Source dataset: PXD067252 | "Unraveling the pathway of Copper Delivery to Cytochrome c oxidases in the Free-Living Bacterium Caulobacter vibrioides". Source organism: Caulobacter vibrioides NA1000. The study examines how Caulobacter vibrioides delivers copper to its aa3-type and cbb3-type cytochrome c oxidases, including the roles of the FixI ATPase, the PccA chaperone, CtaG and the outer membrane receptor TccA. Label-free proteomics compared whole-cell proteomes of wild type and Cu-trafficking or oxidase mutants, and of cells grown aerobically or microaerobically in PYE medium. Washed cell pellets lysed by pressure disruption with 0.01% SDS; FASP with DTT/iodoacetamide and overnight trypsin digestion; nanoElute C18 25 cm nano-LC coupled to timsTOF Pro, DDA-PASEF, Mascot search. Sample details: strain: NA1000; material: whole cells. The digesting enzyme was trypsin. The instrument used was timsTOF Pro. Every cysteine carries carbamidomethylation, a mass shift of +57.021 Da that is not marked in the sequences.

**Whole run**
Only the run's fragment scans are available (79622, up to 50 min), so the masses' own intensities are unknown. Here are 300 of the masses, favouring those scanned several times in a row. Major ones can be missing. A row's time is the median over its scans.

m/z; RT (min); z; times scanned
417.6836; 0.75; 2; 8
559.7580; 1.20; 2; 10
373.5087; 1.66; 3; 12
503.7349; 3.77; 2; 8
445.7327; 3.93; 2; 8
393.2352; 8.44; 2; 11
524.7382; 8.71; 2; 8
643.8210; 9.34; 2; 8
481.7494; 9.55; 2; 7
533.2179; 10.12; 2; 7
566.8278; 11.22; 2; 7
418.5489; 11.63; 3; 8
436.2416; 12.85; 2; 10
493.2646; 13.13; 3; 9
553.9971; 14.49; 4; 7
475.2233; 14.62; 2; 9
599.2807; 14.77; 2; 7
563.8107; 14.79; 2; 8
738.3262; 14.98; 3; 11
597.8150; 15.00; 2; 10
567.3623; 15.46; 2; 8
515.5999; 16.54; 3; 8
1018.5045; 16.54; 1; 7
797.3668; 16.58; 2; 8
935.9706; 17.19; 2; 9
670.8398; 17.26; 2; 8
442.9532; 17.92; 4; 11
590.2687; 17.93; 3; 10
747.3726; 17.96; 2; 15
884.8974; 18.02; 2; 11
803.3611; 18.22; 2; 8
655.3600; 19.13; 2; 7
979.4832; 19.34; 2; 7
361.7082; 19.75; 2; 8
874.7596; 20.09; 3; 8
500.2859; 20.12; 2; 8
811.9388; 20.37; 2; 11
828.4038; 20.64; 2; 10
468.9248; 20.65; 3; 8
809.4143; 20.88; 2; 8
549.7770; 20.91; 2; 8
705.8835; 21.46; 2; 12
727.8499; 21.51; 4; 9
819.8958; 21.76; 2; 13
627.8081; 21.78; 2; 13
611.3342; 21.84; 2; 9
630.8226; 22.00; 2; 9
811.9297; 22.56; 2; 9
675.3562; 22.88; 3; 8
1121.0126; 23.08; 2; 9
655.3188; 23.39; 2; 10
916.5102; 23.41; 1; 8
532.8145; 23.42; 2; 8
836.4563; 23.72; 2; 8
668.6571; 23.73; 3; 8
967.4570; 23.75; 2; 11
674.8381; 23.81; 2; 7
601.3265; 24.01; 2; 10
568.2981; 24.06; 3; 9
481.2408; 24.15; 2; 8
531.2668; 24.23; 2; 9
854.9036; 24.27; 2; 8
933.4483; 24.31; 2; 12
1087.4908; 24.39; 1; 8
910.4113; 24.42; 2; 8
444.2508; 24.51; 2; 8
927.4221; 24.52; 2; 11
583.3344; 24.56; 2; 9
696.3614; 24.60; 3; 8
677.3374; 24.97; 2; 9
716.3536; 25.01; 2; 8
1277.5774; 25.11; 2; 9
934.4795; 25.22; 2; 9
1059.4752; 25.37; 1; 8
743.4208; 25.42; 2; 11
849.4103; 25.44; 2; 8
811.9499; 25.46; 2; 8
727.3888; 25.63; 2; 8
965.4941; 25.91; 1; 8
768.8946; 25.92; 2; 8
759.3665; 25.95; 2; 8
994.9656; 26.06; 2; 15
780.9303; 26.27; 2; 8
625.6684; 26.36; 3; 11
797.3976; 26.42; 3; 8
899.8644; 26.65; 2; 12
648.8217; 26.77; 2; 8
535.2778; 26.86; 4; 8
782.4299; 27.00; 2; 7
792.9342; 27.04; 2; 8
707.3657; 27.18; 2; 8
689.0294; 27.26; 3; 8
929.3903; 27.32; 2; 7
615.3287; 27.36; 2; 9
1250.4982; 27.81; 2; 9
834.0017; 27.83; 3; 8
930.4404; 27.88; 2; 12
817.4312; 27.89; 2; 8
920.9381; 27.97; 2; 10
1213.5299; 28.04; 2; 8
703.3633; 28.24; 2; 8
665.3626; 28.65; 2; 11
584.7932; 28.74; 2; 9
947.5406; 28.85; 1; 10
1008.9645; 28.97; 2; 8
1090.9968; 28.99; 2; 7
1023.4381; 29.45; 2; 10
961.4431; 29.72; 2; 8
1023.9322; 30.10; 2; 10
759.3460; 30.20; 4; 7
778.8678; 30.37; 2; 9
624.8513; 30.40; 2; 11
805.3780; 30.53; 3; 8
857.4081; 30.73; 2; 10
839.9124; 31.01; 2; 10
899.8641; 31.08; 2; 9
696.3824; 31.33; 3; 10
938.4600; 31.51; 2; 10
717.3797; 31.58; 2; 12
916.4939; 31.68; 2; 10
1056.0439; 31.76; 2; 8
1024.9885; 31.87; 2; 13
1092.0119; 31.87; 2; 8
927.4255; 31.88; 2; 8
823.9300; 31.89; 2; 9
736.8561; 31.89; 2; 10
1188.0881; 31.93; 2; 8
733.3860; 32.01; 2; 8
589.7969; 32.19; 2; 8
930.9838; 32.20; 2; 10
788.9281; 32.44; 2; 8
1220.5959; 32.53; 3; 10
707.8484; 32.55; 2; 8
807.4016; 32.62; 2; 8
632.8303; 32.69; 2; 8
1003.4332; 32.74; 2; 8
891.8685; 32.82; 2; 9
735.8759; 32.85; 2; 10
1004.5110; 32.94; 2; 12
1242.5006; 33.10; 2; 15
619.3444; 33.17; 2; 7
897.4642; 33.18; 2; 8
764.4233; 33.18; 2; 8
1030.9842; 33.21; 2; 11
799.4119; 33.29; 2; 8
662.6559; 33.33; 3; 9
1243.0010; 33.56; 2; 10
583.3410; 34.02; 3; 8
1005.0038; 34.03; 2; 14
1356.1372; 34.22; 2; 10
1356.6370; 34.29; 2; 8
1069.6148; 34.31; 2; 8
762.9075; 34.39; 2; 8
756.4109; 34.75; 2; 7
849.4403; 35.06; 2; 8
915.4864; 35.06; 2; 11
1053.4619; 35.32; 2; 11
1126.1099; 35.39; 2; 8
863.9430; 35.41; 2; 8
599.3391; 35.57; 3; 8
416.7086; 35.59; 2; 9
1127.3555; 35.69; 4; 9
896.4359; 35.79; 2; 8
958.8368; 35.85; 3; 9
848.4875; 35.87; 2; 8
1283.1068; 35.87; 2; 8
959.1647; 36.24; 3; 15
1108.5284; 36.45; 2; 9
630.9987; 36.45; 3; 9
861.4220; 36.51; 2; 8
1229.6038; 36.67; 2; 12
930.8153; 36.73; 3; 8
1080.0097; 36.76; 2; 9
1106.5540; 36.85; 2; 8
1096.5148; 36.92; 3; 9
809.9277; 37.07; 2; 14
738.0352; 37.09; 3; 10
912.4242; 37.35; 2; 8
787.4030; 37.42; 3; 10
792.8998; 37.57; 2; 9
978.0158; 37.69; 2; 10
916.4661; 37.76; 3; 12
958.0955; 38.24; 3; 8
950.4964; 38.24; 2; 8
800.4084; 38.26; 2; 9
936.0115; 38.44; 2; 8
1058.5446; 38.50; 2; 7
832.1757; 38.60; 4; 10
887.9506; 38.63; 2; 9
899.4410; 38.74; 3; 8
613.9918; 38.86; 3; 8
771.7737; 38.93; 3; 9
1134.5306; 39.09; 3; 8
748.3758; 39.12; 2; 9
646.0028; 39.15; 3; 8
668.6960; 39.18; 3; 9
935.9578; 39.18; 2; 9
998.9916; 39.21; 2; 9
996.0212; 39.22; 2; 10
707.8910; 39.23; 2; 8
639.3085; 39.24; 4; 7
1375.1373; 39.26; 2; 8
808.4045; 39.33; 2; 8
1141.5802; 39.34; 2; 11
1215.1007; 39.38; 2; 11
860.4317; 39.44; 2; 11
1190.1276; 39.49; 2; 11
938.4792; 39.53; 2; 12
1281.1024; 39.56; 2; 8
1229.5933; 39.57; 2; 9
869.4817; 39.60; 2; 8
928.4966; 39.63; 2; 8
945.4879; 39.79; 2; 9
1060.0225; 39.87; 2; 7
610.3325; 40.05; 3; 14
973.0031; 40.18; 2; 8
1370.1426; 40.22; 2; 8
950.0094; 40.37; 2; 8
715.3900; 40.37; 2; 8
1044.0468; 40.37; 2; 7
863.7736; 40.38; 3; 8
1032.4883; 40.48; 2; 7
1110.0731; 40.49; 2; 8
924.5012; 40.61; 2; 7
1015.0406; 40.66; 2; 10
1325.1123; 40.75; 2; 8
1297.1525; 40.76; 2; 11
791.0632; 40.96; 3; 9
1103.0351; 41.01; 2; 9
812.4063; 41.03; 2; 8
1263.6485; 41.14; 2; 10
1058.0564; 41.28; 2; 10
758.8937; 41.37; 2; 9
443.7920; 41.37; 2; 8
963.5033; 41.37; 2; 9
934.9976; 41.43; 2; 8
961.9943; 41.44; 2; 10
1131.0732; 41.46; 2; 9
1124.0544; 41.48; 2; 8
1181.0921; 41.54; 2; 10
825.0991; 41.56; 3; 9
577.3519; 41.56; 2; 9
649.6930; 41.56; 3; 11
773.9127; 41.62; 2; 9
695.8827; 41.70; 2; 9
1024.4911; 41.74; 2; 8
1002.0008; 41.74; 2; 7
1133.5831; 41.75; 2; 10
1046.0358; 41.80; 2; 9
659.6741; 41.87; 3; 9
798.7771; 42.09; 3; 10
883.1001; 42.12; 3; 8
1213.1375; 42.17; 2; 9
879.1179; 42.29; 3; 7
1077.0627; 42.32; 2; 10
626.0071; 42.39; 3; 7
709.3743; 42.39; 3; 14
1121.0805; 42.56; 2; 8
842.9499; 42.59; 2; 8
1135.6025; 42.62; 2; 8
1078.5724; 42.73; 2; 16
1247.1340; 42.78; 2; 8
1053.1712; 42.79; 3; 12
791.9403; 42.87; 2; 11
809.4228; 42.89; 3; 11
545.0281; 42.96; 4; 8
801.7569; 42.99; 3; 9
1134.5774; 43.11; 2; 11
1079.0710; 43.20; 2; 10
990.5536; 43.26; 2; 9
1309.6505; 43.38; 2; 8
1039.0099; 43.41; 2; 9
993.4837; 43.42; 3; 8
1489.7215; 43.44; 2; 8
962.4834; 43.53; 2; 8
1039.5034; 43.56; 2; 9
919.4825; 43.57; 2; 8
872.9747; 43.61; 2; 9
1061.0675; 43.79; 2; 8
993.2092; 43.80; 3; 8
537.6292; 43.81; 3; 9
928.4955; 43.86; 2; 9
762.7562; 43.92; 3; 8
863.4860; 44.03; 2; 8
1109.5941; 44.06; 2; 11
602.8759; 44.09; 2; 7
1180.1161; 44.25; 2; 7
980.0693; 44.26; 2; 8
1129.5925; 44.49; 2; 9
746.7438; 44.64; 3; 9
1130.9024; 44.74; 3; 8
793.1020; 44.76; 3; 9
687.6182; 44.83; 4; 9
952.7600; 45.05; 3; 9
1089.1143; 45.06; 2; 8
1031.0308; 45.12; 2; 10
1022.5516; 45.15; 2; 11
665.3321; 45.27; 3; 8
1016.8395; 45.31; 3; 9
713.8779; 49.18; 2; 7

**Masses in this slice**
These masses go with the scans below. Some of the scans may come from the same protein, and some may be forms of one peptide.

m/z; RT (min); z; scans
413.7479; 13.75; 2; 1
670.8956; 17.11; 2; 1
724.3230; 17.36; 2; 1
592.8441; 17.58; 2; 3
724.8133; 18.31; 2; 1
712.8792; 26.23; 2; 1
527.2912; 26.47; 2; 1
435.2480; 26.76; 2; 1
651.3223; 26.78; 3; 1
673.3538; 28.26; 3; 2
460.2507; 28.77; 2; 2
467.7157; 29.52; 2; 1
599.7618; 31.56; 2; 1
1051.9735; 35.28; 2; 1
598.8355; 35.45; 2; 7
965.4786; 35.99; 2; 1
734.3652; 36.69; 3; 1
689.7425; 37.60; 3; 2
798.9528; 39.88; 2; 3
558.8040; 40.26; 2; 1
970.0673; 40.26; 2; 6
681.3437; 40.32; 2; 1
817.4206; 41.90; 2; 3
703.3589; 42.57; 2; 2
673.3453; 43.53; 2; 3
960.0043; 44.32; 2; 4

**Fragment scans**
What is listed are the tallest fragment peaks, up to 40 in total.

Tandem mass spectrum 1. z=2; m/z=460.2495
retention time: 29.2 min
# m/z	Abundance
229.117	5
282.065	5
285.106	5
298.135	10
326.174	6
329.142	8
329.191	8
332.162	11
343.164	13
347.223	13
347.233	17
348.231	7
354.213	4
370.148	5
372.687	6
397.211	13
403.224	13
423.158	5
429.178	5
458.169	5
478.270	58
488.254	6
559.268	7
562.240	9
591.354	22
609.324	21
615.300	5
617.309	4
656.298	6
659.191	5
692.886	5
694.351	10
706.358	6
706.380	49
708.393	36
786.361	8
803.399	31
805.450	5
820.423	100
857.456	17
Peak annotations:
347.233 → y3
478.270 → y4
591.354 → y5
706.380 → y6
820.423 → y7
329.142 → b3
803.399 → y7-NH3
229.117 → internal-DI
332.162 → internal-IMS
343.164 → internal-NDI
Shortlist:
#1 VNDIMSIK (99%)

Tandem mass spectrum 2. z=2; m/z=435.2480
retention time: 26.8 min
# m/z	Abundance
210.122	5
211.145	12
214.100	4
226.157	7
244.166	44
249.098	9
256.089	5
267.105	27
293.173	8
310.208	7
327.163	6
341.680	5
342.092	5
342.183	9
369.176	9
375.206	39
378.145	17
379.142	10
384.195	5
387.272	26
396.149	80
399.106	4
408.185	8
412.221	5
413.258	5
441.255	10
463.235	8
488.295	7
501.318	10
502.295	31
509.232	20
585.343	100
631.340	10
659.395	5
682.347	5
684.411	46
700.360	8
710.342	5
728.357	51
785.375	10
Peak annotations:
244.166 → y2
375.206 → y3
488.295 → y4
585.343 → y5
293.173 → y5++
684.411 → y6
226.157 → y2-H2O
342.183 → internal-PIM
441.255 → internal-VPIM
Shortlist:
#1 GQVPIMPK (99%)

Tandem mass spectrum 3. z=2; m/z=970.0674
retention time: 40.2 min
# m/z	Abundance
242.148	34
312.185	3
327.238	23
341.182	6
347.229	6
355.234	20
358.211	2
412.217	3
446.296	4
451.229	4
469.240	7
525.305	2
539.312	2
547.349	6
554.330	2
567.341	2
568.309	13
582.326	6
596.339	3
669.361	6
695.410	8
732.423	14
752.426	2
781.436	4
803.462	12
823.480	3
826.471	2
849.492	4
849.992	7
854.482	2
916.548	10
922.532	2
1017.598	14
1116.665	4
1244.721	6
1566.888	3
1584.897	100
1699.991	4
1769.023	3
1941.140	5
Peak annotations:
347.229 → y3
446.296 → y4
547.349 → y5
732.423 → y7
803.462 → y8
916.548 → y9
1017.598 → y10
1116.665 → y11
1244.721 → y12
1584.897 → y16
849.492 → y17++
1769.023 → y18
242.148 → b3
355.234 → b4
539.312 → b6
596.339 → b7
695.410 → b8
823.480 → b9
922.532 → b10
1566.888 → y16-H2O
327.238 → a4
341.182 → internal-PSGV
469.240 → internal-PSGVQ
568.309 → internal-PSGVQV
849.992 → y17++ isotope
Shortlist:
#1 AVAIPSGVQVTLAGQTVTVK (99%)

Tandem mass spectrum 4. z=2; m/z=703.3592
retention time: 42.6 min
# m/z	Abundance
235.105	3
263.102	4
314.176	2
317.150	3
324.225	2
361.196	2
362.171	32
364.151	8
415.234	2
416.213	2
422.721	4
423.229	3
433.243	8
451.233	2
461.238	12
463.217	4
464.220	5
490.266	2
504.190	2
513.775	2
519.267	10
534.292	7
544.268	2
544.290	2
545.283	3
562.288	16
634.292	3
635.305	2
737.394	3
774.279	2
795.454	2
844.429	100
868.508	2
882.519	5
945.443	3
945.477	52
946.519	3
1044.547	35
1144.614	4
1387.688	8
Peak annotations:
361.196 → y2
519.267 → y4
634.292 → y5
844.429 → y7
422.721 → y7++
945.477 → y8
1044.547 → y9
263.102 → b2
362.171 → b3
461.238 → b4
562.288 → b5
513.775 → y9-H2O++
235.105 → a2
433.243 → a4
534.292 → a5
Shortlist:
#1 FDVVTPLDSAWR (99%)

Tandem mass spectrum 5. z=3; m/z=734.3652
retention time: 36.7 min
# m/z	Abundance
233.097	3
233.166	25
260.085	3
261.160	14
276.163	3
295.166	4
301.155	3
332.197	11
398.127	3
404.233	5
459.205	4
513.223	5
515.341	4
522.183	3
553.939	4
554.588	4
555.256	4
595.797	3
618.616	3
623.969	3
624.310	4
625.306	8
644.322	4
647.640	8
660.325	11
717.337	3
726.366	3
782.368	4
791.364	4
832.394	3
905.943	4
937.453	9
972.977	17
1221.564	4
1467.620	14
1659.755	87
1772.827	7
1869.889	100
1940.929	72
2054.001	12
Peak annotations:
717.337 → y12++
1659.755 → y14
1772.827 → y15
1869.889 → y16
623.969 → y16+++
1940.929 → y17
2054.001 → y18
261.160 → b2
332.197 → b3
233.166 → a2
Shortlist:
#1 FLAPIPEDERGDLMAAYHR (90%)

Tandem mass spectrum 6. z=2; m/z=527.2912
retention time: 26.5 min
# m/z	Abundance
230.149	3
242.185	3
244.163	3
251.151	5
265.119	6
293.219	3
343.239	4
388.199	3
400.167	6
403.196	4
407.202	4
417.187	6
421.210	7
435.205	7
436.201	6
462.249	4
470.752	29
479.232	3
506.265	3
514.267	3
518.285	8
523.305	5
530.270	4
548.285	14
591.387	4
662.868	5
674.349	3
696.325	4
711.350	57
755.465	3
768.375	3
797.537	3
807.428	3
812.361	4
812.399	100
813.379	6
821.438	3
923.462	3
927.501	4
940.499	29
Peak annotations:
435.205 → y3
548.285 → y4
711.350 → y5
812.399 → y6
940.499 → y7
470.752 → y7++
242.185 → b2
343.239 → b3
417.187 → y3-H2O
530.270 → y4-H2O
923.462 → y7-NH3
518.285 → prec-H2O++
230.149 → internal-KT
265.119 → internal-TY
Shortlist:
#1 LKTYLEMR (99%)

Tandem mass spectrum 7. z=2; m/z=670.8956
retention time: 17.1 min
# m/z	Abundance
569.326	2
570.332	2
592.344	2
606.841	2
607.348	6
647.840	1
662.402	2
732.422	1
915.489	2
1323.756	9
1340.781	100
Peak annotations:
592.344 → y5
915.489 → y8
569.326 → b9++
732.422 → b6-NH3
1340.781 → prec
Shortlist:
#1 RIRPPEPYKGK (90%)

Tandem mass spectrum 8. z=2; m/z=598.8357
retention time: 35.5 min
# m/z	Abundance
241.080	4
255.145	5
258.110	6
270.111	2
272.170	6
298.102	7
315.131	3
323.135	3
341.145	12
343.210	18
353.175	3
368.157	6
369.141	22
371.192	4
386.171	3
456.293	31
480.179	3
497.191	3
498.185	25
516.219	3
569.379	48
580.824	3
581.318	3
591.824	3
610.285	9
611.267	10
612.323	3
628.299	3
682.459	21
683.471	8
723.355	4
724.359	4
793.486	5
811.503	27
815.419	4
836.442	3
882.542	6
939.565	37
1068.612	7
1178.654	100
Peak annotations:
272.170 → y2
343.210 → y3
456.293 → y4
569.379 → y5
682.459 → y6
811.503 → y7
882.542 → y8
939.565 → y9
1068.612 → y10
258.110 → b2
315.131 → b3
386.171 → b4
628.299 → b6
255.145 → y2-NH3
793.486 → y7-H2O
241.080 → b2-NH3
298.102 → b3-NH3
368.157 → b4-H2O
369.141 → b4-NH3
498.185 → b5-NH3
610.285 → b6-H2O
611.267 → b6-NH3
724.359 → b7-NH3
371.192 → internal-GAEL
Shortlist:
#1 QEGAELLLAPR (99%)

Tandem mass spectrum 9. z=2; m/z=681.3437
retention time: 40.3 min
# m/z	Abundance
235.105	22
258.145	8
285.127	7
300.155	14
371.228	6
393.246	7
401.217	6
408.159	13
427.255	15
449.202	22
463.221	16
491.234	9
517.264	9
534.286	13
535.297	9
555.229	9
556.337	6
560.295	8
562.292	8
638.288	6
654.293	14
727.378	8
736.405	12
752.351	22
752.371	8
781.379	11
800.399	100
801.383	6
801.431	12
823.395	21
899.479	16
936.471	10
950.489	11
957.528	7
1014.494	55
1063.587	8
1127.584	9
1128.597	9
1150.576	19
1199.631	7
Peak annotations:
393.246 → y3
800.399 → y6
899.479 → y7
1014.494 → y8
1127.584 → y9
235.105 → b2
463.221 → b4
562.292 → b5
736.405 → y6-CH4SO
1063.587 → y9-CH4SO
300.155 → internal-ALD
408.159 → internal-PM(+15.99)Y
555.229 → internal-PM(+15.99)YF
654.293 → internal-PM(+15.99)YFV
1128.597 → y9 isotope
Shortlist:
#1 YALDVPM(+15.99)YFVK (99%)

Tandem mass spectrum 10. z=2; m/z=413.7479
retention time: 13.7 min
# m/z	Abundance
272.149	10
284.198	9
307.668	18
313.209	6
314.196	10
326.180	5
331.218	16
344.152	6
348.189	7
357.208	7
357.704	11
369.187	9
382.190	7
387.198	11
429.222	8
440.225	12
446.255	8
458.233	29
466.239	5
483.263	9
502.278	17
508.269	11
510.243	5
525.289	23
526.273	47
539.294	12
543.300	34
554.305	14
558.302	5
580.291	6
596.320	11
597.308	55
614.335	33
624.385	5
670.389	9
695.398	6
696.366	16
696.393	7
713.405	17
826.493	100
Peak annotations:
331.218 → y2
446.255 → y3
543.300 → y4
272.149 → y4++
614.335 → y5
307.668 → y5++
713.405 → y6
357.208 → y6++
284.198 → b3
313.209 → y2-H2O
314.196 → y2-NH3
429.222 → y3-NH3
525.289 → y4-H2O
526.273 → y4-NH3
596.320 → y5-H2O
597.308 → y5-NH3
695.398 → y6-H2O
696.366 → y6-NH3
826.493 → prec
369.187 → internal-PDR
440.225 → internal-APDR
Shortlist:
#1 LVAPDRR (99%)

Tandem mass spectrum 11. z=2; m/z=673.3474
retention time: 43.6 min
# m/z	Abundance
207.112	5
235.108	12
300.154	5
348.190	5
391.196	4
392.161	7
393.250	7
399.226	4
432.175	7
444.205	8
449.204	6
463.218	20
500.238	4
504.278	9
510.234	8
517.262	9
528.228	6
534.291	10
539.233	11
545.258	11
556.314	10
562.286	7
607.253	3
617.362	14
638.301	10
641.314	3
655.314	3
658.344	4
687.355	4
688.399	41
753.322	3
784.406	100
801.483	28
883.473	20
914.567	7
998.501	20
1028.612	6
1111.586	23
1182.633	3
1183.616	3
Compared with scan 9, the neutral mass is about 15.99 Da lighter. Recurring here: scan 9's b2, b4, b5 and y3. Moved by the same mass: that scan's y6 to 784.406, y7 to 883.473, y8 to 998.501, y9 to 1111.586.
Peak annotations:
393.250 → y3
556.314 → y4
687.355 → y5
784.406 → y6
883.473 → y7
998.501 → y8
1111.586 → y9
235.108 → b2
348.190 → b3
463.218 → b4
562.286 → b5
207.112 → a2
534.291 → a5
300.154 → internal-ALD
392.161 → internal-PMY
399.226 → internal-ALDV
539.233 → internal-PMYF
638.301 → internal-PMYFV
Shortlist:
#1 YALDVPMYFVK (99%)

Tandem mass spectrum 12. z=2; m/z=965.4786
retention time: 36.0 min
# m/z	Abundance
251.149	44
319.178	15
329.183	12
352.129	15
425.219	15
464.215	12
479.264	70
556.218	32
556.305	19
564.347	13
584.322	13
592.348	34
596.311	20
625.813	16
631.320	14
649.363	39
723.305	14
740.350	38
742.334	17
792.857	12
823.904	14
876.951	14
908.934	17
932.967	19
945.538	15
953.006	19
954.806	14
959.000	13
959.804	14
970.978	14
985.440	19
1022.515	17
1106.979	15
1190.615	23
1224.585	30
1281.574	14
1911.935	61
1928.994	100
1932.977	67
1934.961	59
Peak annotations:
985.440 → y8
1224.585 → y11
1281.574 → y12
908.934 → y17++
251.149 → b2
479.264 → b4
592.348 → b5
649.363 → b6
564.347 → a5
Shortlist:
#1 IHIDLGGPAAADMTYTQR (90%)

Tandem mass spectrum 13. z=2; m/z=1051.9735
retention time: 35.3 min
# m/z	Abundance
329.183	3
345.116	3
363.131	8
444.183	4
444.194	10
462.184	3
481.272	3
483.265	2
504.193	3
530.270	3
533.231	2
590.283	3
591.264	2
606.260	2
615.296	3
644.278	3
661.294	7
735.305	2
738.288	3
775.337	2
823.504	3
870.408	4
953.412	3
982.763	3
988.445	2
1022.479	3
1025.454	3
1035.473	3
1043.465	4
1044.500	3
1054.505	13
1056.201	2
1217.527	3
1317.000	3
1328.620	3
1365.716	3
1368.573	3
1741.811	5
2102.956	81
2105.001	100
Peak annotations:
953.412 → y9
363.131 → b3
661.294 → b6
775.337 → b7
444.194 → b4-H2O
870.408 → b8-H2O
Shortlist:
#1 TCTVQANLDFSSEADM(+15.99)VAK (60%)
#2 something unlisted (40%)

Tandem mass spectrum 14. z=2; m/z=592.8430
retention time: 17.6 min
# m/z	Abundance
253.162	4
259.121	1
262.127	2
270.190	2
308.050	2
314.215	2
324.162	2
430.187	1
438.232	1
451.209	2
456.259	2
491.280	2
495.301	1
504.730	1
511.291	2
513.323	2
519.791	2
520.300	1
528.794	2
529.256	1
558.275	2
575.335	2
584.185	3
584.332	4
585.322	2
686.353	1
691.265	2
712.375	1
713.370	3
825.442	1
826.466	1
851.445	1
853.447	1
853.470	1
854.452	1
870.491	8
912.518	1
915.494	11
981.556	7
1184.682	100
Peak annotations:
495.301 → y4
915.494 → y8
270.190 → b2
853.447 → b7
981.556 → b8
491.280 → b8++
519.791 → b9++
253.162 → b2-NH3
575.335 → b5-H2O
584.332 → prec-NH3++
1184.682 → prec
854.452 → b7 isotope
Shortlist:
#1 IRPPEPYKGK (99%)

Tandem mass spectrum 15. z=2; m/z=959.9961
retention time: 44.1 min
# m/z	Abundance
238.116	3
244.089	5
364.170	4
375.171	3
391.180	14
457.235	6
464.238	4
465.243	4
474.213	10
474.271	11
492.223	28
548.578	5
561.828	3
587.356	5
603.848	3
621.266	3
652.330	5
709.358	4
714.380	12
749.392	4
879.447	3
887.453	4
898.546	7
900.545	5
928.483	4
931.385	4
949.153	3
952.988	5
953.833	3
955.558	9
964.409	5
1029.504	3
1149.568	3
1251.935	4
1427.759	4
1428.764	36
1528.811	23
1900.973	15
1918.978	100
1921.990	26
Peak annotations:
474.271 → y4
587.356 → y5
898.546 → y8
955.558 → y9
1427.759 → y13
714.380 → y13++
1528.811 → y14
391.180 → b3
492.223 → b4
964.409 → b8
457.235 → y4-NH3
474.213 → b4-H2O
1918.978 → prec
Shortlist:
#1 FGWTPVM(+15.99)EGPTIIGLER (90%)

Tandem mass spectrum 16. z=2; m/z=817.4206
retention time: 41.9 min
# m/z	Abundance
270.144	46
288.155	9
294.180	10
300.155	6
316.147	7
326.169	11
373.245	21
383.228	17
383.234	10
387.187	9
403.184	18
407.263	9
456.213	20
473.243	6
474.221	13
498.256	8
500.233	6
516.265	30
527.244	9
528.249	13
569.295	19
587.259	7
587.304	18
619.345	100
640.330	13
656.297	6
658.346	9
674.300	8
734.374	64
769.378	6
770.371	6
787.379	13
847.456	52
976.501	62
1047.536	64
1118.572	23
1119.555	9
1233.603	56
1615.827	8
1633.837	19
Peak annotations:
294.180 → y2
407.263 → y3
619.345 → y5
734.374 → y6
847.456 → y7
976.501 → y8
1047.536 → y9
1118.572 → y10
1233.603 → y11
288.155 → b3
516.265 → b5
587.304 → b6
658.346 → b7
787.379 → b8
270.144 → b3-H2O
383.228 → b4-H2O
498.256 → b5-H2O
569.295 → b6-H2O
640.330 → b7-H2O
769.378 → b8-H2O
1633.837 → prec
300.155 → internal-IDA
326.169 → internal-IDP
387.187 → internal-SIDA
403.184 → internal-SSID
473.243 → internal-PDLF
Shortlist:
#1 LSSIDAAEIDPDLFK (99%)

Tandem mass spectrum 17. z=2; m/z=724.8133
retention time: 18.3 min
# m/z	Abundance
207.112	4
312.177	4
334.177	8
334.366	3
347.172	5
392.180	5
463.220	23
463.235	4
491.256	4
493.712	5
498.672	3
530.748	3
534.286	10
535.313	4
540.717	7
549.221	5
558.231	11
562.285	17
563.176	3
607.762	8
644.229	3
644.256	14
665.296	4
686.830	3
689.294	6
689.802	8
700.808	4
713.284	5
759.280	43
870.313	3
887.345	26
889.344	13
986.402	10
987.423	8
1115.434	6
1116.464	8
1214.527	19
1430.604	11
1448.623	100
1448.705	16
Peak annotations:
312.177 → y2
644.256 → y5
759.280 → y6
887.345 → y7
986.402 → y8
493.712 → y8++
1115.434 → y9
558.231 → y9++
1214.527 → y10
607.762 → y10++
689.294 → y11++
334.177 → b3
463.220 → b4
562.285 → b5
870.313 → y7-NH3
549.221 → y9-H2O++
207.112 → a2
1448.623 → prec
392.180 → internal-YVE
689.802 → y11++ isotope
Shortlist:
#1 AYVEVQN(+0.98)GCDHR (99%)

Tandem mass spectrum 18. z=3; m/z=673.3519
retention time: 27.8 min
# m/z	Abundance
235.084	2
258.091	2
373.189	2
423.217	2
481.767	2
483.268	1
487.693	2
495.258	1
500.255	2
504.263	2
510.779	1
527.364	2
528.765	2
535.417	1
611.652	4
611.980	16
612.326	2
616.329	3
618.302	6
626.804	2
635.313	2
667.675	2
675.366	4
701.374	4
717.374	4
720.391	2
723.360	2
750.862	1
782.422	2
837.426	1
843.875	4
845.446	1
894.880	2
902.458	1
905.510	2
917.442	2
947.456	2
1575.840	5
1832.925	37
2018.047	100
Peak annotations:
504.263 → y4
618.302 → y5
717.374 → y6
845.446 → y8
423.217 → y8++
902.458 → y9
500.255 → y10++
528.765 → y11++
1575.840 → y16
1832.925 → y18
611.652 → y18+++
905.510 → b8
481.767 → b9++
667.675 → prec-NH3+++
2018.047 → prec
373.189 → internal-CVI
720.391 → internal-PCVILH
Shortlist:
#1 GKPCVILHGGPGGAVNPTMR (99%)

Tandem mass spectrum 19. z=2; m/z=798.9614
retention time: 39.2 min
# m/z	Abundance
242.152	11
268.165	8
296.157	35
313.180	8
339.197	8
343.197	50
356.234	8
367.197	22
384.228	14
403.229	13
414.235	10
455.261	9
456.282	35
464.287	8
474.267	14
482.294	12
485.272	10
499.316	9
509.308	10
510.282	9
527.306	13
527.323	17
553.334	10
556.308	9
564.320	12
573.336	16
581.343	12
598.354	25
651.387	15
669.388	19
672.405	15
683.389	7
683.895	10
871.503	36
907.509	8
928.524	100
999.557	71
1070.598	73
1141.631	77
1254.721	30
Peak annotations:
403.229 → y3
474.267 → y4
573.336 → y5
672.405 → y6
871.503 → y8
928.524 → y9
999.557 → y10
1070.598 → y11
1141.631 → y12
1254.721 → y13
343.197 → b3
456.282 → b4
527.323 → b5
598.354 → b6
669.388 → b7
556.308 → y5-NH3
683.389 → y14-NH3++
509.308 → b5-H2O
651.387 → b7-H2O
907.509 → b10-H2O
242.152 → internal-LQ
683.895 → y14-NH3++ isotope
Shortlist:
#1 TLQLAAAGAQVVALDR (99%)

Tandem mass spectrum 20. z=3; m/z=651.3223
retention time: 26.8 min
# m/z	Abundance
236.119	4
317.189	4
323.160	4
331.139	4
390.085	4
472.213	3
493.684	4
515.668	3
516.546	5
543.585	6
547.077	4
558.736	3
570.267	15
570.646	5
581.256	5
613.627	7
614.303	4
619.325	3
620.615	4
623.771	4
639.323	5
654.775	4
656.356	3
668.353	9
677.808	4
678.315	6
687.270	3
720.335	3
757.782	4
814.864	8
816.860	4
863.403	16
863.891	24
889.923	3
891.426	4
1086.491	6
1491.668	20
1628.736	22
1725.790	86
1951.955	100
Peak annotations:
317.189 → y3
668.353 → y6
677.808 → y12++
1491.668 → y13
1628.736 → y14
814.864 → y14++
543.585 → y14+++
1725.790 → y15
863.403 → y15++
613.627 → y16+++
1951.955 → prec
678.315 → y12++ isotope
Shortlist:
#1 LLPHHRDDGQDGFFAAR (90%)

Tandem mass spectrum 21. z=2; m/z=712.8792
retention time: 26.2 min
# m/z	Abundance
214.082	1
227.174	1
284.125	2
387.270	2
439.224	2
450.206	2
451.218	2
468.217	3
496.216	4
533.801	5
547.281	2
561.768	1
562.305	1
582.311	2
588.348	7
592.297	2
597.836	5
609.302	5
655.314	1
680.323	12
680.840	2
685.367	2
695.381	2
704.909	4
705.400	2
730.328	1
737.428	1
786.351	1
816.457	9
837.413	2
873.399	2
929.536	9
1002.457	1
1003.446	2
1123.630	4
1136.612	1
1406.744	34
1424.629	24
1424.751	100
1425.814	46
Peak annotations:
588.348 → y5
816.457 → y7
929.536 → y8
533.801 → y9++
1123.630 → y10
597.836 → y11++
496.216 → b5
609.302 → b6
837.413 → b8
685.367 → y6-H2O
284.125 → b3-H2O
1424.751 → prec
Shortlist:
#1 ETAGHLIDGLKDR (99%)

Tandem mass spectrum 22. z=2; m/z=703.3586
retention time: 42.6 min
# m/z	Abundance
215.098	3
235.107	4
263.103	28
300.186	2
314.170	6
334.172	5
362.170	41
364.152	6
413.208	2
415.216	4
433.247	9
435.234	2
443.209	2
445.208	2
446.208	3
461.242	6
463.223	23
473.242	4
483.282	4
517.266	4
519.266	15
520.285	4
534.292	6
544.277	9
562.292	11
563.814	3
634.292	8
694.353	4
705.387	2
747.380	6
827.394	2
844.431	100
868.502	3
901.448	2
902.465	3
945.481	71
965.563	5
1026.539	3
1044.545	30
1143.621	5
Same precursor as scan 4 and at about the same time. Recurring here: that scan's b3, b4, b5, y4, y5, y7, y8 and y9.
Peak annotations:
519.266 → y4
634.292 → y5
747.380 → y6
844.431 → y7
945.481 → y8
473.242 → y8++
1044.545 → y9
1143.621 → y10
263.103 → b2
362.170 → b3
461.242 → b4
562.292 → b5
827.394 → y7-NH3
1026.539 → y9-H2O
544.277 → b5-H2O
235.107 → a2
334.172 → a3
433.247 → a4
534.292 → a5
694.353 → prec-H2O++
314.170 → internal-DVV
415.216 → internal-DVVT
Shortlist:
#1 FDVVTPLDSAWR (99%)

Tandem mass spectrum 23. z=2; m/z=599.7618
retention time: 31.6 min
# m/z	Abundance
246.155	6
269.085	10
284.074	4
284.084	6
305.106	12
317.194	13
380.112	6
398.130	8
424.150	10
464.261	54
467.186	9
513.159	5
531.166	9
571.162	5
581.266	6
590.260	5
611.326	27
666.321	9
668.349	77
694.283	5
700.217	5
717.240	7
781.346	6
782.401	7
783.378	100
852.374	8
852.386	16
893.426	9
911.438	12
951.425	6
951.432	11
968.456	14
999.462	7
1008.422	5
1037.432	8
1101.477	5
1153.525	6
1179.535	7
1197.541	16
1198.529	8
Peak annotations:
246.155 → y2
317.194 → y3
464.261 → y4
611.326 → y5
668.349 → y6
783.378 → y7
911.438 → y8
968.456 → y9
531.166 → b5
893.426 → y8-H2O
951.432 → y9-NH3
398.130 → b4-H2O
513.159 → b5-H2O
571.162 → b6-NH3
717.240 → b7-H2O
Shortlist:
#1 DDGQDGFFAAR (99%)

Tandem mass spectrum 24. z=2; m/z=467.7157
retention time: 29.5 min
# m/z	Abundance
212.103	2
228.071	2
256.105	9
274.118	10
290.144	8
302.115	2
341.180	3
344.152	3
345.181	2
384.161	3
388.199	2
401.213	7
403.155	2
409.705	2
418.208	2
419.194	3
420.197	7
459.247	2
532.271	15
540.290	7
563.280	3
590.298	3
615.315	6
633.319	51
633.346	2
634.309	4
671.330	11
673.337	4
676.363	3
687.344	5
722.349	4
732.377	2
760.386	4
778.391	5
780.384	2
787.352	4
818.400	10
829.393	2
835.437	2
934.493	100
Peak annotations:
290.144 → y2
419.194 → y3
532.271 → y4
633.319 → y5
302.115 → b2
403.155 → b3
615.315 → y5-H2O
274.118 → a2
Shortlist:
#1 DWTLEDR (95%)

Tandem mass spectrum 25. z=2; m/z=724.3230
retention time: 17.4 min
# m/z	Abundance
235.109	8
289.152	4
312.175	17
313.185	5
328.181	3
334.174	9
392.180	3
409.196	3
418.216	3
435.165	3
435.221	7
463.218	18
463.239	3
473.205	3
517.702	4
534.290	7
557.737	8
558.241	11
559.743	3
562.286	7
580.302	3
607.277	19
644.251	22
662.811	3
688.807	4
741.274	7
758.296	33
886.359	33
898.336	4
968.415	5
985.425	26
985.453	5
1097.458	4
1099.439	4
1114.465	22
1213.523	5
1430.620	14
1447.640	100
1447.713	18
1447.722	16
Against scan 17, the neutral mass is about 0.98 Da lighter. Shared peaks include that scan's b3, b4, b5, y2 and y5. Moved by the same mass, divided by the ion's charge: scan 17's y6 to 758.296, y7 to 886.359, y8 to 985.425, y9 to 1114.465, y9++ to 557.737.
Peak annotations:
312.175 → y2
644.251 → y5
758.296 → y6
886.359 → y7
985.425 → y8
1114.465 → y9
557.737 → y9++
1213.523 → y10
607.277 → y10++
688.807 → y11++
235.109 → b2
334.174 → b3
463.218 → b4
562.286 → b5
409.196 → y3-H2O
741.274 → y6-NH3
435.165 → y7-NH3++
968.415 → y8-NH3
1097.458 → y9-NH3
435.221 → a4
534.290 → a5
1447.640 → prec
392.180 → internal-YVE
558.241 → y9++ isotope
Shortlist:
#1 AYVEVQNGCDHR (99%)

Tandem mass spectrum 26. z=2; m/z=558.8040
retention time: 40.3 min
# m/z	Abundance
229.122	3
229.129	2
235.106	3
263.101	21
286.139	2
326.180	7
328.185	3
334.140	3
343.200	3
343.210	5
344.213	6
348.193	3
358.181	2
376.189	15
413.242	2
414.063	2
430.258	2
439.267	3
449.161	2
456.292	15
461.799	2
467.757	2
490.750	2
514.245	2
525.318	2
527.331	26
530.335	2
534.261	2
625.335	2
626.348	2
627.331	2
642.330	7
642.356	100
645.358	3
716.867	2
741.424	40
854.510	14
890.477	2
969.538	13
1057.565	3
Peak annotations:
343.210 → y3
456.292 → y4
527.331 → y5
642.356 → y6
741.424 → y7
854.510 → y8
969.538 → y9
263.101 → b2
376.189 → b3
229.129 → y2-NH3
326.180 → y3-NH3
439.267 → y4-NH3
625.335 → y6-NH3
358.181 → b3-H2O
235.106 → a2
348.193 → a3
286.139 → internal-VDA
328.185 → internal-DLV
Shortlist:
#1 FDLVDALPAR (99%)

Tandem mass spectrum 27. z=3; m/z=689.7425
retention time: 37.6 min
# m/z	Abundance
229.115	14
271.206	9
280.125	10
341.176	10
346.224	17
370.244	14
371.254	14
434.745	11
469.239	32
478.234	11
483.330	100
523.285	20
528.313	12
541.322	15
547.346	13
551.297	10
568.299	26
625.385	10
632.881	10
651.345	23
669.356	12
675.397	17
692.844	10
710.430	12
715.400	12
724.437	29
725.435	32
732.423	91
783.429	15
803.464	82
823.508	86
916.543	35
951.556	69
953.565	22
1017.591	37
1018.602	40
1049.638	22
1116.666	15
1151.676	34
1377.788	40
Relative to scan 3, this peptide measures about 128.09 Da heavier. Shared peaks include scan 3's y5, y7, y8, y9, y10 and y11. Shifted by that mass: scan 3's b4 to 483.330 (b5 here), b7 to 724.437 (b8 here), b8 to 823.508 (b9 here), b9 to 951.556 (b10 here).
Peak annotations:
547.346 → y5
675.397 → y6
732.423 → y7
803.464 → y8
916.543 → y9
1017.591 → y10
1116.666 → y11
370.244 → b4
483.330 → b5
724.437 → b8
823.508 → b9
951.556 → b10
1151.676 → b12
632.881 → b13++
715.400 → y7-NH3
469.239 → internal-PSGVQ
1018.602 → y10 isotope
Shortlist:
#1 KAVAIPSGVQVTLAGQTVTVK (99%)

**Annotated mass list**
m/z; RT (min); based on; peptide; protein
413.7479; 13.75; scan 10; LVAPDRR; Proline iminopeptidase (A0A0H3C7R9)
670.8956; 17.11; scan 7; RIRPPEPYKGK; rplF
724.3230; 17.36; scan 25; AYVEVQNGCDHR; tRNA 2-methylthioadenosine synthase-like protein (A0A0H3CEE4)
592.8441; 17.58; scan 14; IRPPEPYKGK; rplF
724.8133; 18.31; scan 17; AYVEVQN(+0.98)GCDHR; tRNA 2-methylthioadenosine synthase-like protein (A0A0H3CEE4)
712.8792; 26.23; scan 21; ETAGHLIDGLKDR; tRNA 2-methylthioadenosine synthase-like protein (A0A0H3CEE4)
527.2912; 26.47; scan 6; LKTYLEMR; Glutamate--cysteine ligase (A0A0H3CDJ0)
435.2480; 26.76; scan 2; GQVPIMPK; Glutamate--cysteine ligase (A0A0H3CDJ0)
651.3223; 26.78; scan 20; LLPHHRDDGQDGFFAAR; rsmB
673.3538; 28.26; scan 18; GKPCVILHGGPGGAVNPTMR; Proline iminopeptidase (A0A0H3C7R9)
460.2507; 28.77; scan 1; VNDIMSIK; tRNA 2-methylthioadenosine synthase-like protein (A0A0H3CEE4)
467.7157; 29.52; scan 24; DWTLEDR; Glutamate--cysteine ligase (A0A0H3CDJ0)
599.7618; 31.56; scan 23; DDGQDGFFAAR; rsmB
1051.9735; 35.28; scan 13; TCTVQANLDFSSEADM(+15.99)VAK (uncertain); Glutamate--cysteine ligase (A0A0H3CDJ0), if the peptide is right
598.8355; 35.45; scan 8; QEGAELLLAPR; rplF
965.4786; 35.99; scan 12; IHIDLGGPAAADMTYTQR; Glycerophosphotransferase-related protein (A0A0H3C7F6)
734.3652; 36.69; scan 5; FLAPIPEDERGDLMAAYHR; Proline iminopeptidase (A0A0H3C7R9)
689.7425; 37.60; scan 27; KAVAIPSGVQVTLAGQTVTVK; rplF
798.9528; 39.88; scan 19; TLQLAAAGAQVVALDR; rsmB
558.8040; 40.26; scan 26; FDLVDALPAR; Glycerophosphotransferase-related protein (A0A0H3C7F6)
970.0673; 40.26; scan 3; AVAIPSGVQVTLAGQTVTVK; rplF
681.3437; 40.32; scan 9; YALDVPM(+15.99)YFVK; Glutamate--cysteine ligase (A0A0H3CDJ0)
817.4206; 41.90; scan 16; LSSIDAAEIDPDLFK; tRNA 2-methylthioadenosine synthase-like protein (A0A0H3CEE4)
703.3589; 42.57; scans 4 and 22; FDVVTPLDSAWR; Proline iminopeptidase (A0A0H3C7R9)
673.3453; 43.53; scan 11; YALDVPMYFVK; Glutamate--cysteine ligase (A0A0H3CDJ0)
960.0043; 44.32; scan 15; FGWTPVM(+15.99)EGPTIIGLER; Glutamate--cysteine ligase (A0A0H3CDJ0)

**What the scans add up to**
- Scans 1, 16, 17, 21 and 25: 4 peptides of tRNA 2-methylthioadenosine synthase-like protein (CCNA_03798, A0A0H3CEE4). These scans cover residues 138-158, 161-172 and 247-261 of its 443 residues.
- Scans 2, 6, 9, 11, 15 and 24: 5 peptides of Glutamate--cysteine ligase (CCNA_03527, A0A0H3CDJ0). These scans cover residues 68-84, 144-151, 256-266, 313-320 and 356-362 of its 453 residues. Scan 13 may belong here too.
- Scans 3, 7, 8, 14 and 27: 5 peptides of Large ribosomal subunit protein uL6 (rplF, B8H4E9). These scans cover residues 7-27, 45-55 and 150-160 of its 177 residues.
- Scans 4, 5, 10, 18 and 22: 4 peptides of Proline iminopeptidase (CCNA_01285, A0A0H3C7R9). These scans cover residues 48-67, 176-194, 196-202 and 279-290 of its 329 residues.
- Scans 12 and 26: 2 peptides of Glycerophosphotransferase-related protein (CCNA_01225, A0A0H3C7F6). These scans cover residues 174-183 and 256-273 of its 375 residues.
- Scans 19, 20 and 23: 3 peptides of 16S rRNA m5C methyltransferase RsmB (rsmB, A0A0H3C582). These scans cover residues 251-266 and 409-425 of its 429 residues.